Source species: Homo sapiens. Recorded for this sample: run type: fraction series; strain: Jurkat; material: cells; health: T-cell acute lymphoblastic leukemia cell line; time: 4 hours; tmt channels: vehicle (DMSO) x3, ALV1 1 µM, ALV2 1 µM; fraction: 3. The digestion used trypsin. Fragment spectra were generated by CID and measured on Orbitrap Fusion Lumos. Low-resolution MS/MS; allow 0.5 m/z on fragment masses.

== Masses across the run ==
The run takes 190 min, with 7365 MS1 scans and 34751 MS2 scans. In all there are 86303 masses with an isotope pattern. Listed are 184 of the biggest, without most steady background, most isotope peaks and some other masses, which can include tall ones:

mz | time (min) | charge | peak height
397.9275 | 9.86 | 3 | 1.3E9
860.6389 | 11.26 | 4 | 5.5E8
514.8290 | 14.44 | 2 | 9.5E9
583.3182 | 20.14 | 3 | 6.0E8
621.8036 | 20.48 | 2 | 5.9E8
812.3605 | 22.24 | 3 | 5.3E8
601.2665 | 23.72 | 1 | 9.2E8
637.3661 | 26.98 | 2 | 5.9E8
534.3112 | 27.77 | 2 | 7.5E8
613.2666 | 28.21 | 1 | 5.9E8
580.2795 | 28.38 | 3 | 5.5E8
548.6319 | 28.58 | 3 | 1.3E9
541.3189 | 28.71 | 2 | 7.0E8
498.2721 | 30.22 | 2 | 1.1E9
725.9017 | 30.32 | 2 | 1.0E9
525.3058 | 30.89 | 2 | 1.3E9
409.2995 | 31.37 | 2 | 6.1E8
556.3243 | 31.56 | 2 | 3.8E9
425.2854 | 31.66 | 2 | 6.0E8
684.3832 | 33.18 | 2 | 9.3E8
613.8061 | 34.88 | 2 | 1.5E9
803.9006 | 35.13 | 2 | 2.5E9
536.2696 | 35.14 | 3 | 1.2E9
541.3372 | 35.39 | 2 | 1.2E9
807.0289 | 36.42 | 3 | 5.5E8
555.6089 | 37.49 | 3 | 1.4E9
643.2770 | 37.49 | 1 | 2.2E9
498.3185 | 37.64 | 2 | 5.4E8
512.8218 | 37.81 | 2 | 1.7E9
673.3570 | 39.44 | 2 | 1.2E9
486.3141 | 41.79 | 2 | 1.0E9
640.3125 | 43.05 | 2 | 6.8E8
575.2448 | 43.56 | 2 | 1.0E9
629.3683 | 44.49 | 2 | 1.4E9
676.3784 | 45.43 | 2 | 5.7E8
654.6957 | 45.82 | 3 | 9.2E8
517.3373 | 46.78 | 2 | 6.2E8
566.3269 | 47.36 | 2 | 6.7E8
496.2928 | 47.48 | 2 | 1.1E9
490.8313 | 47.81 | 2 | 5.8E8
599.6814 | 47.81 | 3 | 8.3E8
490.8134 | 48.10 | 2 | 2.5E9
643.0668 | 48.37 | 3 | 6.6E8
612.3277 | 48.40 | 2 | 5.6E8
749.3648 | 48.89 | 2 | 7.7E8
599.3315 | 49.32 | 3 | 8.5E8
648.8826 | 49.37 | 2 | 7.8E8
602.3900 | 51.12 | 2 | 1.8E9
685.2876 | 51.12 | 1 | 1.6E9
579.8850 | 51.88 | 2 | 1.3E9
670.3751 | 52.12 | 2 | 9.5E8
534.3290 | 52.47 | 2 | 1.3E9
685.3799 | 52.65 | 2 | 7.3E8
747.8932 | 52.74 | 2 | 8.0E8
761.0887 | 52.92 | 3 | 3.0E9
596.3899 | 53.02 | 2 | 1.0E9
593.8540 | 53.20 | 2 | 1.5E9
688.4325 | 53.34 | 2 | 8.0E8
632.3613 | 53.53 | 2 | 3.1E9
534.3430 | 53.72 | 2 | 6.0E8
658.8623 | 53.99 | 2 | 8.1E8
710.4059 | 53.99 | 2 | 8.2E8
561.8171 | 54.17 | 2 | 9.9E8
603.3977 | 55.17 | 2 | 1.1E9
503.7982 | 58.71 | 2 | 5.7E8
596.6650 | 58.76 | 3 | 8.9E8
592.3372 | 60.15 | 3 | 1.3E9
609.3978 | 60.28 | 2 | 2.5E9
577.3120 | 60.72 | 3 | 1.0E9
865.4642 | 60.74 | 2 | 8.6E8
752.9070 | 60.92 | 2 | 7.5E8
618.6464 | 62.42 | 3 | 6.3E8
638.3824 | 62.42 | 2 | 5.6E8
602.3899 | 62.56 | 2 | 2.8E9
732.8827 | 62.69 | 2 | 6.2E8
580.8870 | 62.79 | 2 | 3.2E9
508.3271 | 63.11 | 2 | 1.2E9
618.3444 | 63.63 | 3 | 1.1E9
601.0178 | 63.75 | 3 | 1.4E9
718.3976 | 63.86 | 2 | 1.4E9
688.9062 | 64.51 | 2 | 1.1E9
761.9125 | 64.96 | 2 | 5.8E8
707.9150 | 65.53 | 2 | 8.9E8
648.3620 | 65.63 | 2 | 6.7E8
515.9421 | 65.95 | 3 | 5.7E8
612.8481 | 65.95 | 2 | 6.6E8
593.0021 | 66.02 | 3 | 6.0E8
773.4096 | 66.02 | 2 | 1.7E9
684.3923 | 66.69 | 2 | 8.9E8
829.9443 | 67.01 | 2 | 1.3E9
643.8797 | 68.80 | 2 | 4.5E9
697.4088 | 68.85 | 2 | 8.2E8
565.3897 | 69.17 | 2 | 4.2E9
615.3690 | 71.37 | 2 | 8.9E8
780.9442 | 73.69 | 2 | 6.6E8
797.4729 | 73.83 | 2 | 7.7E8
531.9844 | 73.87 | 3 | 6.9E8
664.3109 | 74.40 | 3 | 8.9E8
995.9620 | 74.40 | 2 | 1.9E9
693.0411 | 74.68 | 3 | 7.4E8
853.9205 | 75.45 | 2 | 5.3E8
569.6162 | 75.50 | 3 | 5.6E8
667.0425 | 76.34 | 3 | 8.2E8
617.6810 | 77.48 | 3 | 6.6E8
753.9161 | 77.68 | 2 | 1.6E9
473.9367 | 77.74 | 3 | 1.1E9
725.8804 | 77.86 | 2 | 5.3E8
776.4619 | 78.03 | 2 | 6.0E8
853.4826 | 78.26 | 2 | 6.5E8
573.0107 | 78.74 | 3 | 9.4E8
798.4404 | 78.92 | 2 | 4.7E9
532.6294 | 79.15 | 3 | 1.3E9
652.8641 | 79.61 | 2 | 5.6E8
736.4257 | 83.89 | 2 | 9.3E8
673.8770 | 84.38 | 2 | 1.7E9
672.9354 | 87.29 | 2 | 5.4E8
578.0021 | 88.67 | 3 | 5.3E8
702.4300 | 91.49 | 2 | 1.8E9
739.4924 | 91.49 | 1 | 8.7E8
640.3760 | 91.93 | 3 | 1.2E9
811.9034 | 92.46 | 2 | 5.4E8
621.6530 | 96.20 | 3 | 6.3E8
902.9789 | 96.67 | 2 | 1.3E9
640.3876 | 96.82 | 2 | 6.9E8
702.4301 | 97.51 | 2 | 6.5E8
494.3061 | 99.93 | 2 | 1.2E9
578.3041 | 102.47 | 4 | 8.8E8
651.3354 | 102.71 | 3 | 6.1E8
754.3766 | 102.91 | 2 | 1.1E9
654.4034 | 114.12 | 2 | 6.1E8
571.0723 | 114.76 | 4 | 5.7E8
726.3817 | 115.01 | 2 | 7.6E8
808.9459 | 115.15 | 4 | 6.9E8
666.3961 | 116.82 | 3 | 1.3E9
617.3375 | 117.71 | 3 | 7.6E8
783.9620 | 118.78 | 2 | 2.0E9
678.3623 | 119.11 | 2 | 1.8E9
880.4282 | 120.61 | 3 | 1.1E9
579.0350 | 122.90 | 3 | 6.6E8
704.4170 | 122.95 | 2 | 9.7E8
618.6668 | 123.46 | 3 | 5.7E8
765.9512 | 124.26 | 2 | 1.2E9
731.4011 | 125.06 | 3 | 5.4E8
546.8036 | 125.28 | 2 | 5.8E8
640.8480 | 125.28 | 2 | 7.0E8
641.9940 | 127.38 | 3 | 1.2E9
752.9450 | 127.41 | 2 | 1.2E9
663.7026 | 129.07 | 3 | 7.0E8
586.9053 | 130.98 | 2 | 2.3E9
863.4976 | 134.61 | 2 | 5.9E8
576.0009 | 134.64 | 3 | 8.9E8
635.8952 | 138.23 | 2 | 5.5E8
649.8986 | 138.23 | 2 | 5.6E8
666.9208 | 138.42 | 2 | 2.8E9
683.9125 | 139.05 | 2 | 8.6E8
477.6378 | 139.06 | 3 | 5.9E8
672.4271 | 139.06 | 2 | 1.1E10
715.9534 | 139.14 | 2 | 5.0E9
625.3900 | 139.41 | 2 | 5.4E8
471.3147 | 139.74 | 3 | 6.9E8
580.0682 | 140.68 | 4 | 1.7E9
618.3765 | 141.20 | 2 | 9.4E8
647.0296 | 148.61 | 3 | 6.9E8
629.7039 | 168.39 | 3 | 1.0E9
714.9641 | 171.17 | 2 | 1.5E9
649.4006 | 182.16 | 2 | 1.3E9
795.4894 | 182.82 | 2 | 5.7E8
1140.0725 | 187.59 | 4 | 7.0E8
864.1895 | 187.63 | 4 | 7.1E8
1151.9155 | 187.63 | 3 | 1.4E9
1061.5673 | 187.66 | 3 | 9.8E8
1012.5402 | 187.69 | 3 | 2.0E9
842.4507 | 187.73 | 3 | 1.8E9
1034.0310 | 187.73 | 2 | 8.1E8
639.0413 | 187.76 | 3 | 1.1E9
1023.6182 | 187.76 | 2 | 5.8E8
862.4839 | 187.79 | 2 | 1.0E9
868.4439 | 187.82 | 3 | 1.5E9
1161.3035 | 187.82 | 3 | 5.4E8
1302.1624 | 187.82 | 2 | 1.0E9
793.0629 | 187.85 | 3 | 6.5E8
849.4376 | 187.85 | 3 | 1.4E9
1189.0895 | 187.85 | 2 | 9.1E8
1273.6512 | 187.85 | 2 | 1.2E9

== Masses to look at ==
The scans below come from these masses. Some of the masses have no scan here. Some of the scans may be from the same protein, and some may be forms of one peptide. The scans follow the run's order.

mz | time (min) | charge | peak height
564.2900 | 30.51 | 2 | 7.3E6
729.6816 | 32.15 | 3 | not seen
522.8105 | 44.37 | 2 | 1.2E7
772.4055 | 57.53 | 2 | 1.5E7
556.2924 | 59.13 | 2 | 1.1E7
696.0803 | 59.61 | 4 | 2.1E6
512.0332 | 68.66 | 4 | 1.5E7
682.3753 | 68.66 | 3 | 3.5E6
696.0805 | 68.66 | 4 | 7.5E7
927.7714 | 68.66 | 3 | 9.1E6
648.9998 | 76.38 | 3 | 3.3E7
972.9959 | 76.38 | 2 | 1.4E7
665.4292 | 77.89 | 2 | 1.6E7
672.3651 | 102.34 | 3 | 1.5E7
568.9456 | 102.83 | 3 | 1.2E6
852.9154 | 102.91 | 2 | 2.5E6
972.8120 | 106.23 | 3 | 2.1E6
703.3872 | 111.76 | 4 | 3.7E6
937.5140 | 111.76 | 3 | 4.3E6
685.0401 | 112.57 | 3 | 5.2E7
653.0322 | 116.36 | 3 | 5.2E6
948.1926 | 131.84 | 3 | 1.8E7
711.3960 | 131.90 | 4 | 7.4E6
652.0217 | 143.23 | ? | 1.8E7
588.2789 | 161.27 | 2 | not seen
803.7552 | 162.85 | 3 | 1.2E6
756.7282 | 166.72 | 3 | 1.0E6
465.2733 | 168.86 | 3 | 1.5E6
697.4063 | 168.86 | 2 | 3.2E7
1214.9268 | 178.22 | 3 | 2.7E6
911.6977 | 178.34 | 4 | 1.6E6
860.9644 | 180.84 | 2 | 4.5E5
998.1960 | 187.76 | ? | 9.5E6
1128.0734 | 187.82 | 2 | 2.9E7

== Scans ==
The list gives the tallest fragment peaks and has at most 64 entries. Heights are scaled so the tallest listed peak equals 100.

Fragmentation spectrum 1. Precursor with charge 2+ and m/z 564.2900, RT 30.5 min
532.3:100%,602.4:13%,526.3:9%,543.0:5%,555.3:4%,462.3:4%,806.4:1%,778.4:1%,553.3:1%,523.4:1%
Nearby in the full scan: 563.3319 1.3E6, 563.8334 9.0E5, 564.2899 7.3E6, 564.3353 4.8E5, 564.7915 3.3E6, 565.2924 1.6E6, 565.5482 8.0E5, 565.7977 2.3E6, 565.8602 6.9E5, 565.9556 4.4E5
Identified fragments: 526.3: y4, 555.3: precursor-H2O++, 602.4: b4, 806.4: b6
Matches:
- (+229.16)-GSLDGFM(+15.99)R	90%
From: A-kinase anchor protein 8 (AKAP8, O43823)

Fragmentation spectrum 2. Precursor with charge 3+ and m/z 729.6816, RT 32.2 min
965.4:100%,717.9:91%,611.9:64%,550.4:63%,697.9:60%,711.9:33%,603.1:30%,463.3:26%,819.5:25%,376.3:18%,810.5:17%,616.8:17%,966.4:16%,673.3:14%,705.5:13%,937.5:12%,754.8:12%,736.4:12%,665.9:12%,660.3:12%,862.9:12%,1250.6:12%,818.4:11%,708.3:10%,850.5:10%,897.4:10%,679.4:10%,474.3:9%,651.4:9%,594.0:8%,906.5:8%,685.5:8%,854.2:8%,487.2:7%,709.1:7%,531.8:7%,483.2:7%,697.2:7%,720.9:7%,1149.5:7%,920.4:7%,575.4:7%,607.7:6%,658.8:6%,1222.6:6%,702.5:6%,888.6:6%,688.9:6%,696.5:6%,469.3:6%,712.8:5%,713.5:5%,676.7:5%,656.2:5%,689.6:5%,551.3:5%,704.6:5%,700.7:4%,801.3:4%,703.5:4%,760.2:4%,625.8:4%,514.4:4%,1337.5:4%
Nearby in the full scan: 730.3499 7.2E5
Identified fragments: 376.3: y1, 463.3: y2, 487.2: b2, 550.4: y3, 551.3: y3 isotope, 575.4: b8++, 611.9: y10++, 616.8: b9-H2O++, 625.8: b9++, 660.3: b10-H2O++, 679.4: y4, 685.5: y11++, 736.4: y5, 754.8: b12++, 810.5: b13-H2O++, 818.4: b5, 819.5: b13++, 850.5: y6, 862.9: b14++, 897.4: b15-H2O++, 906.5: b15++, 920.4: y7-NH3, 937.5: y7, 965.4: b6, 966.4: b6 isotope, 1149.5: b8, 1222.6: y10, 1250.6: b9, 1337.5: b10
Matches:
- (+229.16)-WASDEM(+15.99)PSTSNGESSK(+229.16)	99%
From: E3 ubiquitin-protein ligase RNF220 (RNF220, Q5VTB9)

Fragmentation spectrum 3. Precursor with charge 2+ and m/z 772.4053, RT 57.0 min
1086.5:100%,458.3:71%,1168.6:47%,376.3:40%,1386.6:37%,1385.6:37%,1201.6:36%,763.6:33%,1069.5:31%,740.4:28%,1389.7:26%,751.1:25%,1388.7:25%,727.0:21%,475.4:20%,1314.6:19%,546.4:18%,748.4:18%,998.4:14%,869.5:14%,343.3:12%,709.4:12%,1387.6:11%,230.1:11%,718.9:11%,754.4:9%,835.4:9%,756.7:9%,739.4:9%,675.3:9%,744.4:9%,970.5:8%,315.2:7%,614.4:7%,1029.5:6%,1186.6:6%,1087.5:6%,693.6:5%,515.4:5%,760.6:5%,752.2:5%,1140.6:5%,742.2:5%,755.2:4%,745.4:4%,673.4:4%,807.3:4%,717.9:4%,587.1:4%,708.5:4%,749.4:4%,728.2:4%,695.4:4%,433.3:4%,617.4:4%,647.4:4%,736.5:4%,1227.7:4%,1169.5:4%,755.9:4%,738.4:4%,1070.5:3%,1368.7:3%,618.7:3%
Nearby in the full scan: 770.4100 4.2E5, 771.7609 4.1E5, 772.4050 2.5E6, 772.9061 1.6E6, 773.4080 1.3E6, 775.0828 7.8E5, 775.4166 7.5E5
Identified fragments: 315.2: a1, 343.3: b1, 376.3: y1, 458.3: b2, 475.4: y2, 546.4: y3, 647.4: a4, 675.3: b4, 709.4: y4, 763.6: precursor-H2O++, 807.3: a5, 835.4: b5, 869.5: y5, 970.5: a6, 998.4: b6, 1029.5: y6, 1069.5: b7, 1070.5: b7 isotope, 1086.5: y7, 1087.5: y7 isotope, 1140.6: a8, 1168.6: b8, 1169.5: b8 isotope, 1201.6: y8
Matches:
- (+229.16)-LDGC(+57.02)C(+57.02)YAVK(+229.16)	99%
From: eIF-2-alpha kinase GCN2 (EIF2AK4, Q9P2K8)

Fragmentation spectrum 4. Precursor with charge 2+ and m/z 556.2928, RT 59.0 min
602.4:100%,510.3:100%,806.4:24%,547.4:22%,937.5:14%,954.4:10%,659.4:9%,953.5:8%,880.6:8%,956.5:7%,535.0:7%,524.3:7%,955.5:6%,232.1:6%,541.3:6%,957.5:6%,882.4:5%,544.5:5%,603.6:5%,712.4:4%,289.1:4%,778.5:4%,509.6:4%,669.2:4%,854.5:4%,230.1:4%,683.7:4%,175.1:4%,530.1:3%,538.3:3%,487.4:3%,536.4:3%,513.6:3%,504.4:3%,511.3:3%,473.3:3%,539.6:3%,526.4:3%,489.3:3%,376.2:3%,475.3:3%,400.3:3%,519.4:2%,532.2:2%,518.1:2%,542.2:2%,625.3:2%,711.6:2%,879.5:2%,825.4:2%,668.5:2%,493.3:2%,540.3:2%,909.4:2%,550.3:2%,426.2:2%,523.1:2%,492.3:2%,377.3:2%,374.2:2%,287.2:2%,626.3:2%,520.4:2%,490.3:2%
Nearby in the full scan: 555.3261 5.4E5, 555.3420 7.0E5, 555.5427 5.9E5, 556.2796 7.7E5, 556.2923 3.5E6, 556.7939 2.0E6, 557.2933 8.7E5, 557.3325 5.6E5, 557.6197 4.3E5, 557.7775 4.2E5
Against scan 1, the neutral mass is about 15.99 Da lighter. Shared peaks include scan 1's b4 and b6. Moved by the same mass: scan 1's y4 to 510.3.
Identified fragments: 175.1: y1, 287.2: b1, 289.1: y2-NH3, 374.2: b2, 487.4: b3, 493.3: y4-NH3, 510.3: y4, 511.3: y4 isotope, 547.4: precursor-H2O++, 602.4: b4, 603.6: b4 isotope, 625.3: y5, 659.4: b5, 778.5: a6, 806.4: b6, 825.4: y7, 909.4: a7, 937.5: b7
Matches:
- (+229.16)-GSLDGFMR	99%
From: A-kinase anchor protein 8 (AKAP8, O43823)

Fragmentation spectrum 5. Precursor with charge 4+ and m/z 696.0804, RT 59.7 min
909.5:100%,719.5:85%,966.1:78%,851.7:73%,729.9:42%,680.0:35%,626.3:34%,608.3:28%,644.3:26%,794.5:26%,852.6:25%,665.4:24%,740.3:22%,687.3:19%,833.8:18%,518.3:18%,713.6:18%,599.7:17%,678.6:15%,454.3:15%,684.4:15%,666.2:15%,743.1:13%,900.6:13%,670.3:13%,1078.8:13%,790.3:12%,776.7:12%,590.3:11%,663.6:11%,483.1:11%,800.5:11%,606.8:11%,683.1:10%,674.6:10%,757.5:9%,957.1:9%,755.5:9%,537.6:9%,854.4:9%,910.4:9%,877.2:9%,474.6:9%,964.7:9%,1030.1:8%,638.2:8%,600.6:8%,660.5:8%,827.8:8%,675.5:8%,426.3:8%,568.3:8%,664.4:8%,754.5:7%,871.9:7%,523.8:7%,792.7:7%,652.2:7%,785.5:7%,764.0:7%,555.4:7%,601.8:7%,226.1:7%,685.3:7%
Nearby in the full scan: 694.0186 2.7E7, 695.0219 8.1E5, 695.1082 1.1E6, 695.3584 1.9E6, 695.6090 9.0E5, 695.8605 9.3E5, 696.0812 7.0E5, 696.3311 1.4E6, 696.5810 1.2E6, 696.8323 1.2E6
Identified fragments: 454.3: b5, 518.3: y9++, 555.4: b6, 568.3: y14+++, 606.8: y15+++, 608.3: b7-H2O, 626.3: b7, 665.4: y11++, 687.3: y17+++, 719.5: y18+++, 729.9: y12++, 740.3: y6, 785.5: y13-H2O++, 792.7: b15++, 794.5: y13++, 800.5: y21+++, 851.7: y14++, 871.9: y23+++, 909.5: y15++, 964.7: b10, 966.1: y16++, 1030.1: y17++, 1078.8: y18++
Matches:
- APLTATAPQLDDEEMYSAHM(+15.99)PAHLR	98%
From: Marginal zone B- and B1-cell-specific protein (MZB1, Q8WU39)

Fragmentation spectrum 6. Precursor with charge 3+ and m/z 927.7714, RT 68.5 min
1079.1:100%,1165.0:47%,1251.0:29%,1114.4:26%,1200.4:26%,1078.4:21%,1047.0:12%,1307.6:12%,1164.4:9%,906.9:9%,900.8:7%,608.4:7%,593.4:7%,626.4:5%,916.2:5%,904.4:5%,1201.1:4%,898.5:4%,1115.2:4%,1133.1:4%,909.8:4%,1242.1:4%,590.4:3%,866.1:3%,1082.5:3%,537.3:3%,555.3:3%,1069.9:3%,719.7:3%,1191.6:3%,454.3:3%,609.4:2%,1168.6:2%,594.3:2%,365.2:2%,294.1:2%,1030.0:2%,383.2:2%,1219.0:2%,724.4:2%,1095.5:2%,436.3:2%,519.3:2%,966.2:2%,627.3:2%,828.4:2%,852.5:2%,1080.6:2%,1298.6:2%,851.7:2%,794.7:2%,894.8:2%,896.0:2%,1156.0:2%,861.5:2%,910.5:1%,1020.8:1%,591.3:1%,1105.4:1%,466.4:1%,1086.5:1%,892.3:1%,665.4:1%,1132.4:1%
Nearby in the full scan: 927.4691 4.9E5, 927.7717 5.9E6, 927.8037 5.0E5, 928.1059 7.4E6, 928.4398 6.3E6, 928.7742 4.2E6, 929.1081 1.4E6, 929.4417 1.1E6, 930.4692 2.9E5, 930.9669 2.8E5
Same neutral mass as scan 5, in a different charge state, but 9 min later. A modification may sit on another residue here, which would move the fragments between the two sites. Shared peaks include scan 5's b5, b6, b7 and y18++.
Identified fragments: 365.2: b4-H2O, 383.2: b4, 436.3: b5-H2O, 454.3: b5, 537.3: b6-H2O, 555.3: b6, 593.4: y5, 594.3: y5 isotope, 608.4: b7-H2O, 609.4: b7-H2O isotope, 626.4: b7, 627.3: b7 isotope, 724.4: y6, 1078.4: y18++, 1114.4: y19++, 1164.4: y20++ or y10-H2O, 1200.4: y21++, 1251.0: y22++, 1307.6: y23++
Matches:
- APLTATAPQLDDEEM(+15.99)YSAHMPAHLR	98%
From: Marginal zone B- and B1-cell-specific protein (MZB1, Q8WU39)

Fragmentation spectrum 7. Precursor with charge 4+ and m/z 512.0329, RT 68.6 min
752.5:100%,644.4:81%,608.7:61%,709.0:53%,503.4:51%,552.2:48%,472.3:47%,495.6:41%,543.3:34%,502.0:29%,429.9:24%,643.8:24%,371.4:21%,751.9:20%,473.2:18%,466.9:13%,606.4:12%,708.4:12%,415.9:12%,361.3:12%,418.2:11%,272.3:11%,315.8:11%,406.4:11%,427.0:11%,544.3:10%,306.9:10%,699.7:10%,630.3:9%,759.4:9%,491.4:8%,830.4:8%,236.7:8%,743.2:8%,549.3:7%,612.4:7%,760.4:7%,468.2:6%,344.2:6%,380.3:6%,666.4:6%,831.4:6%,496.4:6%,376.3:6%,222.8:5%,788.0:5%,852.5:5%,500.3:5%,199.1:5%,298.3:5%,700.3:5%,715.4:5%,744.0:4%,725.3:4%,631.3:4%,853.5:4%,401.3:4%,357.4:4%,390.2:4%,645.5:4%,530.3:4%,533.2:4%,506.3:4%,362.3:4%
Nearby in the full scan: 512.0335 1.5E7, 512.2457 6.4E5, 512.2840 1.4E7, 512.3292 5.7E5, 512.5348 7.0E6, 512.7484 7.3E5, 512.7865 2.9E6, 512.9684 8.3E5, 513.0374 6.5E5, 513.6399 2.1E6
Identified fragments: 344.2: b1, 401.3: y3, 427.0: y7++, 429.9: y11+++, 472.3: b2, 473.2: b2 isotope, 495.6: y8++, 502.0: y13+++, 530.3: y4, 543.3: b3, 544.3: b3 isotope, 552.2: y9++, 608.7: y10++, 612.4: b4-H2O, 630.3: b4, 631.3: b4 isotope, 643.8: y11++, 644.4: y5, 645.5: y5 isotope, 699.7: y12-H2O++, 708.4: y12++, 715.4: y6, 751.9: y13++, 759.4: b5, 830.4: b6, 831.4: b6 isotope, 852.5: y7
Matches:
- (+229.16)-NQASEALLHHANELIR	99%
From: Meiosis regulator and mRNA stability factor 1 (MARF1, Q9Y4F3)

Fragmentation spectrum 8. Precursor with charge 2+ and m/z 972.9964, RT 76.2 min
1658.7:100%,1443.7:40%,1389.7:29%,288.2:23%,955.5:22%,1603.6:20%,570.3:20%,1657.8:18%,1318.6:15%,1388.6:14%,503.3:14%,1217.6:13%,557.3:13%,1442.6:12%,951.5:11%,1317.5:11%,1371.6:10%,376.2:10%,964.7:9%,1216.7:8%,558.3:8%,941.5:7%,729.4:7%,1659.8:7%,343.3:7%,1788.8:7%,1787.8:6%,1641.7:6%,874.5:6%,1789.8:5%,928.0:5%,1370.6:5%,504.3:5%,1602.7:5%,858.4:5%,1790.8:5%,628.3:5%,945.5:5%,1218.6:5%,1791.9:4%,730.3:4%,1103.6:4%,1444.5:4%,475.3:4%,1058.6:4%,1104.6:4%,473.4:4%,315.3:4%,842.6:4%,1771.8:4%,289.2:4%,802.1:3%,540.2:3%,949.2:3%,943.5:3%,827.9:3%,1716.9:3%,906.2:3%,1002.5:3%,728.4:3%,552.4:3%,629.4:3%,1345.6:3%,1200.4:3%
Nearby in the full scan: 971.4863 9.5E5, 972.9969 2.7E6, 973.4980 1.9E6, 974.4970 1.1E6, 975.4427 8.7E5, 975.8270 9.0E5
Identified fragments: 288.2: y2, 315.3: a1, 343.3: b1, 475.3: a2, 503.3: b2, 504.3: b2 isotope, 540.2: y5-NH3, 557.3: y5, 628.3: y6, 728.4: b4, 729.4: y7, 730.3: y7 isotope, 842.6: y8, 943.5: y9, 1002.5: b6, 1103.6: b7, 1216.7: b8, 1217.6: y11, 1218.6: y11 isotope, 1317.5: b9, 1345.6: y12, 1370.6: b10-H2O, 1371.6: b10-NH3, 1388.6: b10, 1442.6: y13, 1602.7: y14, 1657.8: b13
Matches:
- (+229.16)-LC(+57.02)PQC(+57.02)NTITAPGDLR	99%
From: E3 ubiquitin-protein ligase RNF220 (RNF220, Q5VTB9)

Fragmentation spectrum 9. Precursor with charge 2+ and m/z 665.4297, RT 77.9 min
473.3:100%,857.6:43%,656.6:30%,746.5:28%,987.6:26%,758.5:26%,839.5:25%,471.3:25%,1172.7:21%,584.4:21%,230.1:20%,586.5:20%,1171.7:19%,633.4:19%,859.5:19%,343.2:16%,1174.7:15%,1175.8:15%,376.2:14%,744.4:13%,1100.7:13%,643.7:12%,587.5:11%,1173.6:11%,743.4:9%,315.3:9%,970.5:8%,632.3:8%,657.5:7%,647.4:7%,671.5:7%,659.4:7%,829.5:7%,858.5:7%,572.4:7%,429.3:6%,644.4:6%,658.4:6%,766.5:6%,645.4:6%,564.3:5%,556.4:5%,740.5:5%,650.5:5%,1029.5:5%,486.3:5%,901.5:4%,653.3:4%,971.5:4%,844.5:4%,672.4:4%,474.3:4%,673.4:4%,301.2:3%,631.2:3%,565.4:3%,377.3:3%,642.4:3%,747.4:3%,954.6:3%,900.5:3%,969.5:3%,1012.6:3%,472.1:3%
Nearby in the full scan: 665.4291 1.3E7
Identified fragments: 315.3: a1, 343.2: b1, 376.2: y1, 377.3: y1 isotope, 471.3: b2, 472.1: b2 isotope, 473.3: y2, 474.3: y2 isotope, 556.4: a3, 572.4: y3, 584.4: b3, 642.4: y4-NH3, 653.3: b4-H2O, 656.6: precursor-H2O++, 659.4: y4, 671.5: b4, 672.4: b4 isotope, 740.5: b5-H2O, 746.5: y5, 747.4: y5 isotope, 758.5: b5, 829.5: a6, 839.5: b6-H2O, 857.6: b6, 858.5: b6 isotope, 859.5: y6, 954.6: b7, 969.5: y7-H2O, 970.5: y7-NH3, 971.5: y7-NH3 isotope, 987.6: y7
Matches:
- (+229.16)-IQLSSVPK(+229.16)	99%
From: Meiosis regulator and mRNA stability factor 1 (MARF1, Q9Y4F3)

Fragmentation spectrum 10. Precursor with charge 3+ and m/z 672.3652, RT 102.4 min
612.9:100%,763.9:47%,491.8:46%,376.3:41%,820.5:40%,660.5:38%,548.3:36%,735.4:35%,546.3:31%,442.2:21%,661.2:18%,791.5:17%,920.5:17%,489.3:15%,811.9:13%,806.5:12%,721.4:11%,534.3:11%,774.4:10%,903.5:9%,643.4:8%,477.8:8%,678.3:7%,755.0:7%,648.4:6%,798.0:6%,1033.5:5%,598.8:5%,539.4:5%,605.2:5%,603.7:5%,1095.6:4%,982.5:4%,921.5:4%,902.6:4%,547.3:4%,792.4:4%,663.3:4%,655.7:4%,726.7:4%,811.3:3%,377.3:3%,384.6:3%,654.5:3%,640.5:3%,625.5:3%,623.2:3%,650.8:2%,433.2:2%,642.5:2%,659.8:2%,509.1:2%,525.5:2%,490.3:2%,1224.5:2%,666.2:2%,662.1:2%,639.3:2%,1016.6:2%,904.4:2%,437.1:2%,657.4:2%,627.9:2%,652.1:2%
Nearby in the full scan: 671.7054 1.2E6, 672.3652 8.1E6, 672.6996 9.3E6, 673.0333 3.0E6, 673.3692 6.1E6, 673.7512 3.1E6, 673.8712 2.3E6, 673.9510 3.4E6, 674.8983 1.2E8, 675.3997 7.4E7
Identified fragments: 376.3: y1, 377.3: y1 isotope, 442.2: b5++, 489.3: y2, 490.3: y2 isotope, 491.8: b6++, 546.3: y3, 547.3: y3 isotope, 548.3: b7++, 612.9: b8++, 642.5: y4-H2O, 643.4: y4-NH3, 660.5: y4, 678.3: b9++, 735.4: b10++, 763.9: b11++, 774.4: y5-NH3, 791.5: y5, 792.4: y5 isotope, 820.5: b12++, 903.5: y6-NH3, 904.4: y6-NH3 isotope, 920.5: y6, 921.5: y6 isotope, 982.5: b6, 1016.6: y7-NH3, 1033.5: y7, 1095.6: b7
Matches:
- (+229.16)-NWHTDVIEMNGIK(+229.16)	99%
From: Active breakpoint cluster region-related protein (ABR, Q12979)

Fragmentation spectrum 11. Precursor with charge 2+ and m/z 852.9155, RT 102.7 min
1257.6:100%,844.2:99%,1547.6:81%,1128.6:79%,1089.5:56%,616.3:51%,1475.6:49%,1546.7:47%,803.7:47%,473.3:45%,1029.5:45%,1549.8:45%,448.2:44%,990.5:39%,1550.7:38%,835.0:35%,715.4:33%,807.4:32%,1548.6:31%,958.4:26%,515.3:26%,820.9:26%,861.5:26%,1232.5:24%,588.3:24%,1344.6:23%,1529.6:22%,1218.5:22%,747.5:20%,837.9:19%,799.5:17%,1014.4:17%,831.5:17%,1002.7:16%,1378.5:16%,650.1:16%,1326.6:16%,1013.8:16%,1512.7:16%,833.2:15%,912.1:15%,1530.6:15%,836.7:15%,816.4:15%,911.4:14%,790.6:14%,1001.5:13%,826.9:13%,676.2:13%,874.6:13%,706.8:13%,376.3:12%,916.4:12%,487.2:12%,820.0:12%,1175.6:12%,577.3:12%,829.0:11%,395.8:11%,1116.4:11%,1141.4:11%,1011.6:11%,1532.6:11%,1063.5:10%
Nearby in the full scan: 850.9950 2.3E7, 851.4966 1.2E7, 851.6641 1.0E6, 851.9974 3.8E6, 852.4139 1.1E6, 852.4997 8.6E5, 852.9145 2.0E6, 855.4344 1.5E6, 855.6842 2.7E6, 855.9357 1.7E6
Identified fragments: 448.2: y3, 487.2: b2, 577.3: y4, 588.3: a3, 616.3: b3, 676.2: y5, 715.4: b4, 747.5: y6, 816.4: a5, 844.2: precursor-H2O++, 861.5: y7, 958.4: b6, 990.5: y8, 1001.5: a7, 1011.6: b7-H2O, 1029.5: b7, 1089.5: y9, 1128.6: b8, 1218.5: y10, 1257.6: b9, 1326.6: b10-H2O, 1344.6: b10, 1378.5: y11, 1512.7: b11-H2O
Matches:
- (+229.16)-PC(+57.02)EVENAVESWR	99%
From: F-actin-capping protein subunit alpha-2 (CAPZA2, P47755)

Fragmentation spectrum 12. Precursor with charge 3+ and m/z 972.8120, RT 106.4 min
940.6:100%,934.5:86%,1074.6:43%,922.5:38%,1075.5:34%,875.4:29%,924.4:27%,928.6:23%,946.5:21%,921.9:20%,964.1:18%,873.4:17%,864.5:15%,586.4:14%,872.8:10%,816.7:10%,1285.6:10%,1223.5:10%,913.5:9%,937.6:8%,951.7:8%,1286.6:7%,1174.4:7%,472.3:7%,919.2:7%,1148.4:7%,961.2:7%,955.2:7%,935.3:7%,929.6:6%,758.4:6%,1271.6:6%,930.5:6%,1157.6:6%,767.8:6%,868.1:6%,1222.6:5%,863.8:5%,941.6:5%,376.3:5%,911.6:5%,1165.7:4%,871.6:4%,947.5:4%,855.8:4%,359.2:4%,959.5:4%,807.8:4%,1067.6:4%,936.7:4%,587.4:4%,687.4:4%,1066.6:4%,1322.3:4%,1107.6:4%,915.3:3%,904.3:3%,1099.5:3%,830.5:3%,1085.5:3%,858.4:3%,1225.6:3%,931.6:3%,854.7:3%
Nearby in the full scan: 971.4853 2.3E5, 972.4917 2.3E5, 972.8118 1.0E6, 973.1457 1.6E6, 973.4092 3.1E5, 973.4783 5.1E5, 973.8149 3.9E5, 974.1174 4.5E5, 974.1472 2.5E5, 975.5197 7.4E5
Identified fragments: 376.3: y1, 586.4: y3, 587.4: y3 isotope, 687.4: y4, 816.7: y13++, 830.5: b5, 864.5: y14-H2O++, 868.1: b13++, 871.6: y6, 873.4: y14++, 921.9: y15++, 928.6: y7, 929.6: y7 isotope, 940.6: precursor-H3PO4+++, 959.5: b6, 1066.6: b18-H3PO4++, 1074.6: b7, 1075.5: b7 isotope, 1223.5: y20++, 1285.6: b9, 1286.6: b9 isotope
Matches:
- (+229.16)-EIPFNEDPNPNTHSS(+79.97)GPSTPLK(+229.16)	55%
- (+229.16)-EIPFNEDPNPNTHS(+79.97)SGPSTPLK(+229.16)	25%
- (+229.16)-EIPFNEDPNPNT(+79.97)HSSGPSTPLK(+229.16)	10%
- (+229.16)-EIPFNEDPNPNTHSSGPS(+79.97)TPLK(+229.16)	5%
From: C2 domain-containing protein 5 (C2CD5, Q86YS7)

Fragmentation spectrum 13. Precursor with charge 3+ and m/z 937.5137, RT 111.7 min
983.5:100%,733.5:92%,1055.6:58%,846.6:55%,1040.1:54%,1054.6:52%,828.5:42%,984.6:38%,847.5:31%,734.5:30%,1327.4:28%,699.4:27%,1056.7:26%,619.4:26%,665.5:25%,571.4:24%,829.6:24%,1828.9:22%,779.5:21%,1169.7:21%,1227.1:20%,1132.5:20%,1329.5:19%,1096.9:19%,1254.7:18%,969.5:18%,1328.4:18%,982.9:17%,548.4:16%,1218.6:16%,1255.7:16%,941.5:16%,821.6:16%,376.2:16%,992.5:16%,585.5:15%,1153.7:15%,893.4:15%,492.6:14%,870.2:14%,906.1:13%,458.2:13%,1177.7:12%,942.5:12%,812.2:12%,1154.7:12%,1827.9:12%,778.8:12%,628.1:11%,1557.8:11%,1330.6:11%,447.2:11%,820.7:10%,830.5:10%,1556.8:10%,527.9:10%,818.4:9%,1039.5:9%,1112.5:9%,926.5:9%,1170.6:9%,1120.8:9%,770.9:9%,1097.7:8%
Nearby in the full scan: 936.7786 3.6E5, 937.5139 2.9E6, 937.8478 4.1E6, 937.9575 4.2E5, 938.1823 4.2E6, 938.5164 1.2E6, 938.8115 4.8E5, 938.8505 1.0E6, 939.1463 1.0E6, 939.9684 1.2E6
Identified fragments: 376.2: y1, 447.2: y2, 458.2: b2, 492.6: y7++, 527.9: y8++, 548.4: y3, 571.4: b3, 619.4: y4, 628.1: y10++, 665.5: b9++, 699.4: b4, 733.5: y5, 734.5: y5 isotope, 778.8: b11++, 818.4: y20+++, 820.7: b12-H2O++, 821.6: y13++, 828.5: b5, 846.6: y6, 847.5: y6 isotope, 926.5: y15-H2O++, 941.5: b6, 942.5: b6 isotope, 983.5: y7, 984.6: y7 isotope, 992.5: y16++, 1039.5: b16++, 1054.6: y8, 1055.6: b7, 1096.9: b17++, 1120.8: y18++, 1132.5: b18++, 1153.7: y9, 1154.7: y9 isotope, 1169.7: b8, 1170.6: b8 isotope, 1218.6: b20++, 1227.1: y20++, 1254.7: y10, 1255.7: y10 isotope, 1556.8: b11, 1557.8: b11 isotope, 1827.9: b14
Matches:
- (+229.16)-EVIQELNNC(+57.02)QVTVAHINATAK(+229.16)	99%
From: Meiosis regulator and mRNA stability factor 1 (MARF1, Q9Y4F3)

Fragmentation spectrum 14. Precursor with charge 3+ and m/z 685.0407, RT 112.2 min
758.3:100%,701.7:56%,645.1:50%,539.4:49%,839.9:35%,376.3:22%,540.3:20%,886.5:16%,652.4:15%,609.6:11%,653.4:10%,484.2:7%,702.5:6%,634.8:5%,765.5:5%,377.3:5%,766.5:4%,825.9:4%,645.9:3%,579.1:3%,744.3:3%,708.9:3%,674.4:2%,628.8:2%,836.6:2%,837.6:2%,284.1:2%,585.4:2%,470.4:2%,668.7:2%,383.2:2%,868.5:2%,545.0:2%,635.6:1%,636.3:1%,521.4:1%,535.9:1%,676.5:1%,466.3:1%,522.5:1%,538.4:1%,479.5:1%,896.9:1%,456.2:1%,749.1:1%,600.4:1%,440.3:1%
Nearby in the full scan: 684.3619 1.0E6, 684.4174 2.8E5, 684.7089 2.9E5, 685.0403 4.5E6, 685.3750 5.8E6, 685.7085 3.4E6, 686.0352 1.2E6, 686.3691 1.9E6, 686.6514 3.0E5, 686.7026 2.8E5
Identified fragments: 376.3: y1, 377.3: y1 isotope, 539.4: y2, 540.3: y2 isotope, 609.6: b9++, 645.1: b10++, 652.4: y3, 701.7: b11++, 758.3: b12++, 765.5: y4
Matches:
- (+229.16)-DSHTSVTMEALLYK(+229.16)	99%
From: Active breakpoint cluster region-related protein (ABR, Q12979)

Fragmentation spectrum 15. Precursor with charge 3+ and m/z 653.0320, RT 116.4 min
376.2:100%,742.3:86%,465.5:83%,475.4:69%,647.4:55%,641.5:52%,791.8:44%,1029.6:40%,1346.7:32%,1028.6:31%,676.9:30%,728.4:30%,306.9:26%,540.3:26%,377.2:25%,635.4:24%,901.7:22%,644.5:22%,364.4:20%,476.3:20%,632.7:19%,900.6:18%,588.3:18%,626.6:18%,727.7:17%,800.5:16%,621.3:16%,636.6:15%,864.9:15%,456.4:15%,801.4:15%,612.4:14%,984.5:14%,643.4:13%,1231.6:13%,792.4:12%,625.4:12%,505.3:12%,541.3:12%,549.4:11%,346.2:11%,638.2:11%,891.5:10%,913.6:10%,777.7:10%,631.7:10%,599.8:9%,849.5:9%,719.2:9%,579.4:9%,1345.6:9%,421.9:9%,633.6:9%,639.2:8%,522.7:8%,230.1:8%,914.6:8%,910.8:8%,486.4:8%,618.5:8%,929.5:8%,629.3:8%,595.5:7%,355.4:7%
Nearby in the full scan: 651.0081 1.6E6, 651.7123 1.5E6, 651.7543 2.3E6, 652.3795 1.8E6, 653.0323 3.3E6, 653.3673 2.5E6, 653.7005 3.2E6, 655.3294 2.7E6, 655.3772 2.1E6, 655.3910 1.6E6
Identified fragments: 306.9: y3++, 355.4: y4-H2O++, 364.4: y4++, 376.2: y1, 377.2: y1 isotope, 421.9: y5++, 456.4: y6-H2O++, 465.5: y6++, 475.4: y2, 476.3: y2 isotope, 522.7: y7++, 540.3: b3, 541.3: b3 isotope, 549.4: b8-H2O++, 579.4: y8++, 612.4: y3, 625.4: a4, 635.4: b4-H2O, 647.4: precursor-H2O+++, 742.3: b11++, 791.8: b12++, 800.5: b5, 913.6: b6, 929.5: y6, 1028.6: b7, 1345.6: b10
Matches:
- (+229.16)-PVNIFLDSDDHVK(+229.16)	99%
From: eIF-2-alpha kinase GCN2 (EIF2AK4, Q9P2K8)

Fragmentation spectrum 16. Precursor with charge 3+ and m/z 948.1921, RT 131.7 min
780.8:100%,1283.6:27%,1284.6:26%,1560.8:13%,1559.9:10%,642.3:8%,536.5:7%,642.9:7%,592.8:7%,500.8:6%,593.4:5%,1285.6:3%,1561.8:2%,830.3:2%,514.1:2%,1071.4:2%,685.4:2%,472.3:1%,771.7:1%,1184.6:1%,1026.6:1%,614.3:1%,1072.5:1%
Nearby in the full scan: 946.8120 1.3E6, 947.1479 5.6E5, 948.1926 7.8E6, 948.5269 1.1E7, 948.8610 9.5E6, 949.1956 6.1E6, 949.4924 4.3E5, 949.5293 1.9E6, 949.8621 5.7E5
Identified fragments: 500.8: b8++, 536.5: b9++, 592.8: b10++, 614.3: b4, 642.3: b11++, 685.4: b5, 780.8: y13++, 1026.6: y8, 1071.4: b9, 1072.5: b9 isotope, 1184.6: b10, 1283.6: b11, 1284.6: b11 isotope, 1559.9: y13
Matches:
- (+229.16)-SEPAAEEGALVPPEPIPGTAQPVK(+229.16)	90%
From: Tether containing UBX domain for GLUT4 (ASPSCR1, Q9BZE9)

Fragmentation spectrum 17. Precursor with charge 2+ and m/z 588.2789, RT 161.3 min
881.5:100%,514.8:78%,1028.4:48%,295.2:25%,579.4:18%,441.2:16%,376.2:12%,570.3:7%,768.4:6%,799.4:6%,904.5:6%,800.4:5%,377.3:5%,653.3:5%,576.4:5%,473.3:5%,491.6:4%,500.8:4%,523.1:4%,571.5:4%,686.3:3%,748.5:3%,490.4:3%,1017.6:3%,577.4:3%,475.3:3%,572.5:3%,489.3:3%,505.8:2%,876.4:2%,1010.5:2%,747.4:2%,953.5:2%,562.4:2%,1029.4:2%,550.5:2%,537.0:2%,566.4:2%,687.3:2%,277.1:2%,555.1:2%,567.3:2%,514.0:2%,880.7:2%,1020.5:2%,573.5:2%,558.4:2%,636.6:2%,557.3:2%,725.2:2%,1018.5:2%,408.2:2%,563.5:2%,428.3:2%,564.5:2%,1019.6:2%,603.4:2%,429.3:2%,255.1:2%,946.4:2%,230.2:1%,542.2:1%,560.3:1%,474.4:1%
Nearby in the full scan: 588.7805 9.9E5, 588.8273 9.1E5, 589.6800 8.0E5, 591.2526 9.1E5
Identified fragments: 277.1: y2-H2O, 295.2: y2, 377.3: b1, 408.2: y3, 579.4: precursor-H2O++, 653.3: b3, 768.4: b4, 799.4: y6, 881.5: b5, 1010.5: b6-H2O, 1028.4: b6, 1029.4: b6 isotope
Matches:
- (+229.16)-M(+15.99)FEDLFE	95%
From: General transcription factor IIE subunit 1 (GTF2E1, P29083)

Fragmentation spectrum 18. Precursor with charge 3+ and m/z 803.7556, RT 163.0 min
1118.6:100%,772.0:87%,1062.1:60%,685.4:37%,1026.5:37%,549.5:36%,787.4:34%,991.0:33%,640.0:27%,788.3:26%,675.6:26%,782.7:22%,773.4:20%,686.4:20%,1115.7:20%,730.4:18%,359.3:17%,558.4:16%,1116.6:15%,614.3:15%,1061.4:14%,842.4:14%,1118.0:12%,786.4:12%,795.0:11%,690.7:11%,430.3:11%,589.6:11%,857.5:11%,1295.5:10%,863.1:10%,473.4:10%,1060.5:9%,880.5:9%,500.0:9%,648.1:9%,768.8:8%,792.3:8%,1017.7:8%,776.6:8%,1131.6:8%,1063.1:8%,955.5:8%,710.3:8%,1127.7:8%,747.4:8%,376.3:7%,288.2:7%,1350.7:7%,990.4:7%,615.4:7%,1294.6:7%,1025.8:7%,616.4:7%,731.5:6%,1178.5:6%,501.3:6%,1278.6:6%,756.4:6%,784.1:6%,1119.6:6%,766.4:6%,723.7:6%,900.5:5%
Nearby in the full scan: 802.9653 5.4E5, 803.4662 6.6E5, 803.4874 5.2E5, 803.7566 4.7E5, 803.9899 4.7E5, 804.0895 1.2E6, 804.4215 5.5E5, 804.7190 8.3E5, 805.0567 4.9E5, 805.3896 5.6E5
Identified fragments: 288.2: y2, 359.3: y3, 430.3: y4, 501.3: y5, 614.3: b4, 615.4: b4 isotope, 640.0: b10++, 648.1: y12++, 675.6: b11++, 685.4: b5, 686.4: b5 isotope, 730.4: y7, 731.5: y7 isotope, 787.4: y8, 863.1: y16++, 900.5: y9, 1026.5: b18++, 1060.5: y10, 1061.4: b19++, 1115.7: b9, 1116.6: b9 isotope, 1118.6: b20++, 1131.6: y11, 1278.6: b10, 1294.6: y12
Matches:
- (+229.16)-LATVAPM(+15.99)SVYAC(+57.02)LGNDAAAIR	99%
From: Nucleoporin NUP188 (NUP188, Q5SRE5)

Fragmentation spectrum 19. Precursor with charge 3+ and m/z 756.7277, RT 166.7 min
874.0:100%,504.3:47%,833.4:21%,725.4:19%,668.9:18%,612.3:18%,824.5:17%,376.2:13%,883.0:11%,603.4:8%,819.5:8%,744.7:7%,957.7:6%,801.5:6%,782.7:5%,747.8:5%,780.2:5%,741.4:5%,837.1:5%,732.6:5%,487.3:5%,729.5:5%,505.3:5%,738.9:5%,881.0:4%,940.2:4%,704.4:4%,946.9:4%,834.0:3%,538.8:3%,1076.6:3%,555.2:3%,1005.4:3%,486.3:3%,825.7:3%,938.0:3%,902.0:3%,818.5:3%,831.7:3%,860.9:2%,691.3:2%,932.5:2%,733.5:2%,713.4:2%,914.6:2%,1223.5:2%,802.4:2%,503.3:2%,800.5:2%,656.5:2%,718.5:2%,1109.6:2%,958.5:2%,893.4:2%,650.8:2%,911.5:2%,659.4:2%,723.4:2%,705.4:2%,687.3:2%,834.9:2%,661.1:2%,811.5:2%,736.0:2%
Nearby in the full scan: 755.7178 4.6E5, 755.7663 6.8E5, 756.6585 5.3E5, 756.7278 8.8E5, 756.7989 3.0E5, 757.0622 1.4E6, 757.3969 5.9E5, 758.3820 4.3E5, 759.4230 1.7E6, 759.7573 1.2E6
Identified fragments: 376.2: y1, 486.3: y2-H2O, 487.3: y2-NH3, 504.3: y2, 538.8: b8++, 603.4: y3, 612.3: b9++, 668.9: b10++, 704.4: y4, 705.4: y4 isotope, 725.4: b11++, 801.5: y5-H2O, 802.4: y5-H2O isotope, 819.5: y5, 824.5: b13-H2O++, 833.4: b13++, 874.0: b14-H2O++, 883.0: b14++, 914.6: y6-H2O, 932.5: y6, 1005.4: b7, 1076.6: b8, 1223.5: b9
Matches:
- (+229.16)-TDSDEEVAM(+15.99)LLDTVQK(+229.16)	99%
From: Condensin-2 complex subunit G2 (NCAPG2, Q86XI2)

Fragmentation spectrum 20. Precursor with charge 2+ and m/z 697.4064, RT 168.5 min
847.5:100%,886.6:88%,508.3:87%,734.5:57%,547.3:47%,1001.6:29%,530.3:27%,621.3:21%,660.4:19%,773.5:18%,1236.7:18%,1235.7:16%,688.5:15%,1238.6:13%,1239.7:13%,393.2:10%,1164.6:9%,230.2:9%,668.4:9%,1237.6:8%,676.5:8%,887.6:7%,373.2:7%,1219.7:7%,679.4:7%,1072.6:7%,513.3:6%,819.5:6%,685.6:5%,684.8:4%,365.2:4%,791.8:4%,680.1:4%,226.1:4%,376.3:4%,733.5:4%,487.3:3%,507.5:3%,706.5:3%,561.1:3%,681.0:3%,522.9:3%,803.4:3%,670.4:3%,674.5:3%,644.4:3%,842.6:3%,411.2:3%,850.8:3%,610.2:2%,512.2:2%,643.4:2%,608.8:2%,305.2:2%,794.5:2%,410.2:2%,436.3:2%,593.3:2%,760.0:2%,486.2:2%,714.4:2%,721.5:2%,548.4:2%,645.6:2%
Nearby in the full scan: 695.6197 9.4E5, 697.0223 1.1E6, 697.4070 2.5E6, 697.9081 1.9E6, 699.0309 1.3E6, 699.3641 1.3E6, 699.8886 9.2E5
Identified fragments: 305.2: y2-NH3, 365.2: a1, 393.2: b1, 508.3: b2, 530.3: y4-NH3, 547.3: y4, 548.4: y4 isotope, 593.3: a3, 621.3: b3, 643.4: y5-NH3, 660.4: y5, 688.5: precursor-H2O++, 706.5: a4, 734.5: b4, 773.5: y6, 819.5: a5, 847.5: b5, 886.6: y7, 887.6: y7 isotope, 1001.6: y8, 1072.6: b7, 1219.7: b8
Matches:
- (+229.16)-YDLLIPQFR	99%
From: eIF-2-alpha kinase GCN2 (EIF2AK4, Q9P2K8)

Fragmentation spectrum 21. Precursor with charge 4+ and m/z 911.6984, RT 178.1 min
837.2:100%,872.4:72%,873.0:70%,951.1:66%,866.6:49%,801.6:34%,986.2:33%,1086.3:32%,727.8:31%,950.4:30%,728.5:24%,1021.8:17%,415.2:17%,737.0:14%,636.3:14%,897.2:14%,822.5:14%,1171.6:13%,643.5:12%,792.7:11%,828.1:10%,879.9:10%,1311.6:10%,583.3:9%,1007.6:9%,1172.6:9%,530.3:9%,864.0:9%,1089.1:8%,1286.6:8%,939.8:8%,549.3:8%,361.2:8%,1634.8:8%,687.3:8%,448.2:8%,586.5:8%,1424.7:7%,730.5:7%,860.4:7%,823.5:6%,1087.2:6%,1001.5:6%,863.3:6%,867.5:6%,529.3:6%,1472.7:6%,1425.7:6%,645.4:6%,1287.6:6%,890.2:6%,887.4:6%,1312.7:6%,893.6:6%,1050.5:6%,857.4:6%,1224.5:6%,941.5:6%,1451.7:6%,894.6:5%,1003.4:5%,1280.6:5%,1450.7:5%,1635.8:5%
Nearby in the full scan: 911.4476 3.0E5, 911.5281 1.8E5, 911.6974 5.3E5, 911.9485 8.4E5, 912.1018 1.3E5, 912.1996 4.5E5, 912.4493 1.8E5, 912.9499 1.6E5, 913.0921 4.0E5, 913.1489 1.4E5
Identified fragments: 361.2: y3, 415.2: b2, 448.2: y4, 549.3: y5, 583.3: b4, 636.3: y6, 737.0: b13++, 801.6: b14++, 822.5: y7, 823.5: y7 isotope, 866.6: y16++, 872.4: b16++, 941.5: y18-H2O++, 950.4: y18++, 986.2: y19++, 1001.5: b8, 1021.8: y20++, 1050.5: y9, 1086.3: y21++, 1171.6: b10, 1172.6: b10 isotope, 1224.5: y11, 1286.6: b11, 1287.6: b11 isotope, 1311.6: y12, 1424.7: y13, 1425.7: y13 isotope, 1472.7: b13, 1634.8: y15, 1635.8: y15 isotope
Matches:
- (+229.16)-GQPASDTDGLDSVEAAAPPPILSSSVEWSTSGER selected as M+1	99%
From: eIF-2-alpha kinase GCN2 (EIF2AK4, Q9P2K8)

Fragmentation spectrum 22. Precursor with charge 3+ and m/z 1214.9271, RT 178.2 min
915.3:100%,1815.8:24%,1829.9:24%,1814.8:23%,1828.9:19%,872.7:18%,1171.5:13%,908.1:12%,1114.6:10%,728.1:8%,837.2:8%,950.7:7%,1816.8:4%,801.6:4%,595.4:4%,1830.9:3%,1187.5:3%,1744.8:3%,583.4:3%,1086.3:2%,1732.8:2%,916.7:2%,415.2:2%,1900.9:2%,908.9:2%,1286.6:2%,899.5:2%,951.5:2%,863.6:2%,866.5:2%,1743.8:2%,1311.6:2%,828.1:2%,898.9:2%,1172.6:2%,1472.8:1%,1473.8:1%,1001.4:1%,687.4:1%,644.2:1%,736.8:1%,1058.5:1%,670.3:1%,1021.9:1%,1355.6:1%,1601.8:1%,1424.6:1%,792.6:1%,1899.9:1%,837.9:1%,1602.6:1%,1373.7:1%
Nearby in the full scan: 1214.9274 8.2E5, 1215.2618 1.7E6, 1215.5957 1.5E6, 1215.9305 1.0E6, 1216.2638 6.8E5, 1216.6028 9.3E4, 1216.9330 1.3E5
Identified fragments: 415.2: b2, 583.4: b4, 670.3: b5, 728.1: b13-H2O++, 801.6: b14++, 837.2: b15++, 872.7: b16++, 908.1: b17++, 915.3: y17++, 950.7: y18++, 1001.4: b8, 1058.5: b9, 1086.3: y21++, 1171.5: b10, 1172.6: b10 isotope, 1286.6: b11, 1311.6: y12, 1743.8: b16, 1814.8: b17, 1815.8: b17 isotope, 1828.9: y17, 1829.9: y17 isotope, 1899.9: y18
Matches:
- (+229.16)-GQPASDTDGLDSVEAAAPPPILSSSVEWSTSGER	90%
From: eIF-2-alpha kinase GCN2 (EIF2AK4, Q9P2K8)

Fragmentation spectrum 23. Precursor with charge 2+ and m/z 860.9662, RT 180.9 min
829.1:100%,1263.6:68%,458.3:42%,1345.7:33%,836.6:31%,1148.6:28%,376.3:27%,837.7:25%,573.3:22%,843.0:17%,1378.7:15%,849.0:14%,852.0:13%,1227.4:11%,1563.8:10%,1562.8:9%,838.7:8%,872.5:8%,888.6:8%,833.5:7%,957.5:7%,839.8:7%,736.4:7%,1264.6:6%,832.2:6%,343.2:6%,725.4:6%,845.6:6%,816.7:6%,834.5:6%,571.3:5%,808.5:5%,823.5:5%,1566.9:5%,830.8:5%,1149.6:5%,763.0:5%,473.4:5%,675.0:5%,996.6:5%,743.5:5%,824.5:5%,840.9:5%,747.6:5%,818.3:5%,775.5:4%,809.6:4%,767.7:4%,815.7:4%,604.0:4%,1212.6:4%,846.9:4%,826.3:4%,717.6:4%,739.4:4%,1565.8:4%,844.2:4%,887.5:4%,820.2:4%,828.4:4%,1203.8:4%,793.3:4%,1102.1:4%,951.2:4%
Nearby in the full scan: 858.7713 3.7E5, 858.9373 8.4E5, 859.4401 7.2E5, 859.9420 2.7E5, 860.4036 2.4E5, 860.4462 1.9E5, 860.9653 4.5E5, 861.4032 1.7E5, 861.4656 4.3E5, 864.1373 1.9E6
Identified fragments: nothing assigned
Matches: none found

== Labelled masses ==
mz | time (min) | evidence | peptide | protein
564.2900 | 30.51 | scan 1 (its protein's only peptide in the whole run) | (+229.16)-GSLDGFM(+15.99)R | AKAP8 (rests on one peptide)
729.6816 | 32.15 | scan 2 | (+229.16)-WASDEM(+15.99)PSTSNGESSK(+229.16) | RNF220
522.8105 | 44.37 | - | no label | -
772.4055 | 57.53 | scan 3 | (+229.16)-LDGC(+57.02)C(+57.02)YAVK(+229.16) | EIF2AK4
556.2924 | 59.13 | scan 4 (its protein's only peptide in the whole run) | (+229.16)-GSLDGFMR | AKAP8 (rests on one peptide)
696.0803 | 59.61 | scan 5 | APLTATAPQLDDEEMYSAHM(+15.99)PAHLR | MZB1
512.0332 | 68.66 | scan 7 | (+229.16)-NQASEALLHHANELIR | MARF1
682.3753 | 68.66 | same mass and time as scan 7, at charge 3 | (+229.16)-NQASEALLHHANELIR | MARF1
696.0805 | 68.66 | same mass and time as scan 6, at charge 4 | APLTATAPQLDDEEM(+15.99)YSAHMPAHLR | MZB1
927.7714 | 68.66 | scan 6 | APLTATAPQLDDEEM(+15.99)YSAHMPAHLR | MZB1
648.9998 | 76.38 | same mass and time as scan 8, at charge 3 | (+229.16)-LC(+57.02)PQC(+57.02)NTITAPGDLR | RNF220
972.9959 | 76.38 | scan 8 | (+229.16)-LC(+57.02)PQC(+57.02)NTITAPGDLR | RNF220
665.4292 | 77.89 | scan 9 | (+229.16)-IQLSSVPK(+229.16) | MARF1
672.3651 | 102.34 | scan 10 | (+229.16)-NWHTDVIEMNGIK(+229.16) | ABR
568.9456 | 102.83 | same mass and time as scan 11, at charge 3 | (+229.16)-PC(+57.02)EVENAVESWR | CAPZA2
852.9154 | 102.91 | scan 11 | (+229.16)-PC(+57.02)EVENAVESWR | CAPZA2
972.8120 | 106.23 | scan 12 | (+229.16)-EIPFNEDPNPNTHSS(+79.97)GPSTPLK(+229.16) (site uncertain) | C2CD5
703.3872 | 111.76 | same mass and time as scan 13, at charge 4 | (+229.16)-EVIQELNNC(+57.02)QVTVAHINATAK(+229.16) | MARF1
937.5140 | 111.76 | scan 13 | (+229.16)-EVIQELNNC(+57.02)QVTVAHINATAK(+229.16) | MARF1
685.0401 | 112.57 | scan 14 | (+229.16)-DSHTSVTMEALLYK(+229.16) | ABR
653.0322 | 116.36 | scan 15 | (+229.16)-PVNIFLDSDDHVK(+229.16) | EIF2AK4
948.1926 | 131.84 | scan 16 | (+229.16)-SEPAAEEGALVPPEPIPGTAQPVK(+229.16) | ASPSCR1
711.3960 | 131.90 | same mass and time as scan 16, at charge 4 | (+229.16)-SEPAAEEGALVPPEPIPGTAQPVK(+229.16) | ASPSCR1
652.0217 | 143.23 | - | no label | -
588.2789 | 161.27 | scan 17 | (+229.16)-M(+15.99)FEDLFE | GTF2E1
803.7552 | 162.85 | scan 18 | (+229.16)-LATVAPM(+15.99)SVYAC(+57.02)LGNDAAAIR | NUP188
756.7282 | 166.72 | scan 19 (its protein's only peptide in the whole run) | (+229.16)-TDSDEEVAM(+15.99)LLDTVQK(+229.16) | NCAPG2 (rests on one peptide)
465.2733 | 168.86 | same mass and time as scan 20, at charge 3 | (+229.16)-YDLLIPQFR | EIF2AK4
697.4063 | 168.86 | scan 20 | (+229.16)-YDLLIPQFR | EIF2AK4
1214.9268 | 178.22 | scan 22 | (+229.16)-GQPASDTDGLDSVEAAAPPPILSSSVEWSTSGER | EIF2AK4
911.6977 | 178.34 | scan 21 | (+229.16)-GQPASDTDGLDSVEAAAPPPILSSSVEWSTSGER selected as M+1 | EIF2AK4
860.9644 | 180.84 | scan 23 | no label | -
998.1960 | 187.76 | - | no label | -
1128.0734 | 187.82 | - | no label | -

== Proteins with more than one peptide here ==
- Scans 2 and 8: 2 peptides of E3 ubiquitin-protein ligase RNF220 (RNF220, Q5VTB9). These scans cover residues 452-467 and 548-562 of its 566 residues.
- Scans 3, 15, 20, 21 and 22: 4 peptides of eIF-2-alpha kinase GCN2 (EIF2AK4, Q9P2K8). These scans cover residues 611-619, 684-717, 851-863 and 1352-1360 of its 1649 residues.
- Scans 7, 9 and 13: 3 peptides of Meiosis regulator and mRNA stability factor 1 (MARF1, Q9Y4F3). These scans cover residues 91-98, 402-422 and 476-491 of its 1742 residues.
- Scans 10 and 14: 2 peptides of Active breakpoint cluster region-related protein (ABR, Q12979). These scans cover residues 225-238 and 607-619 of its 859 residues.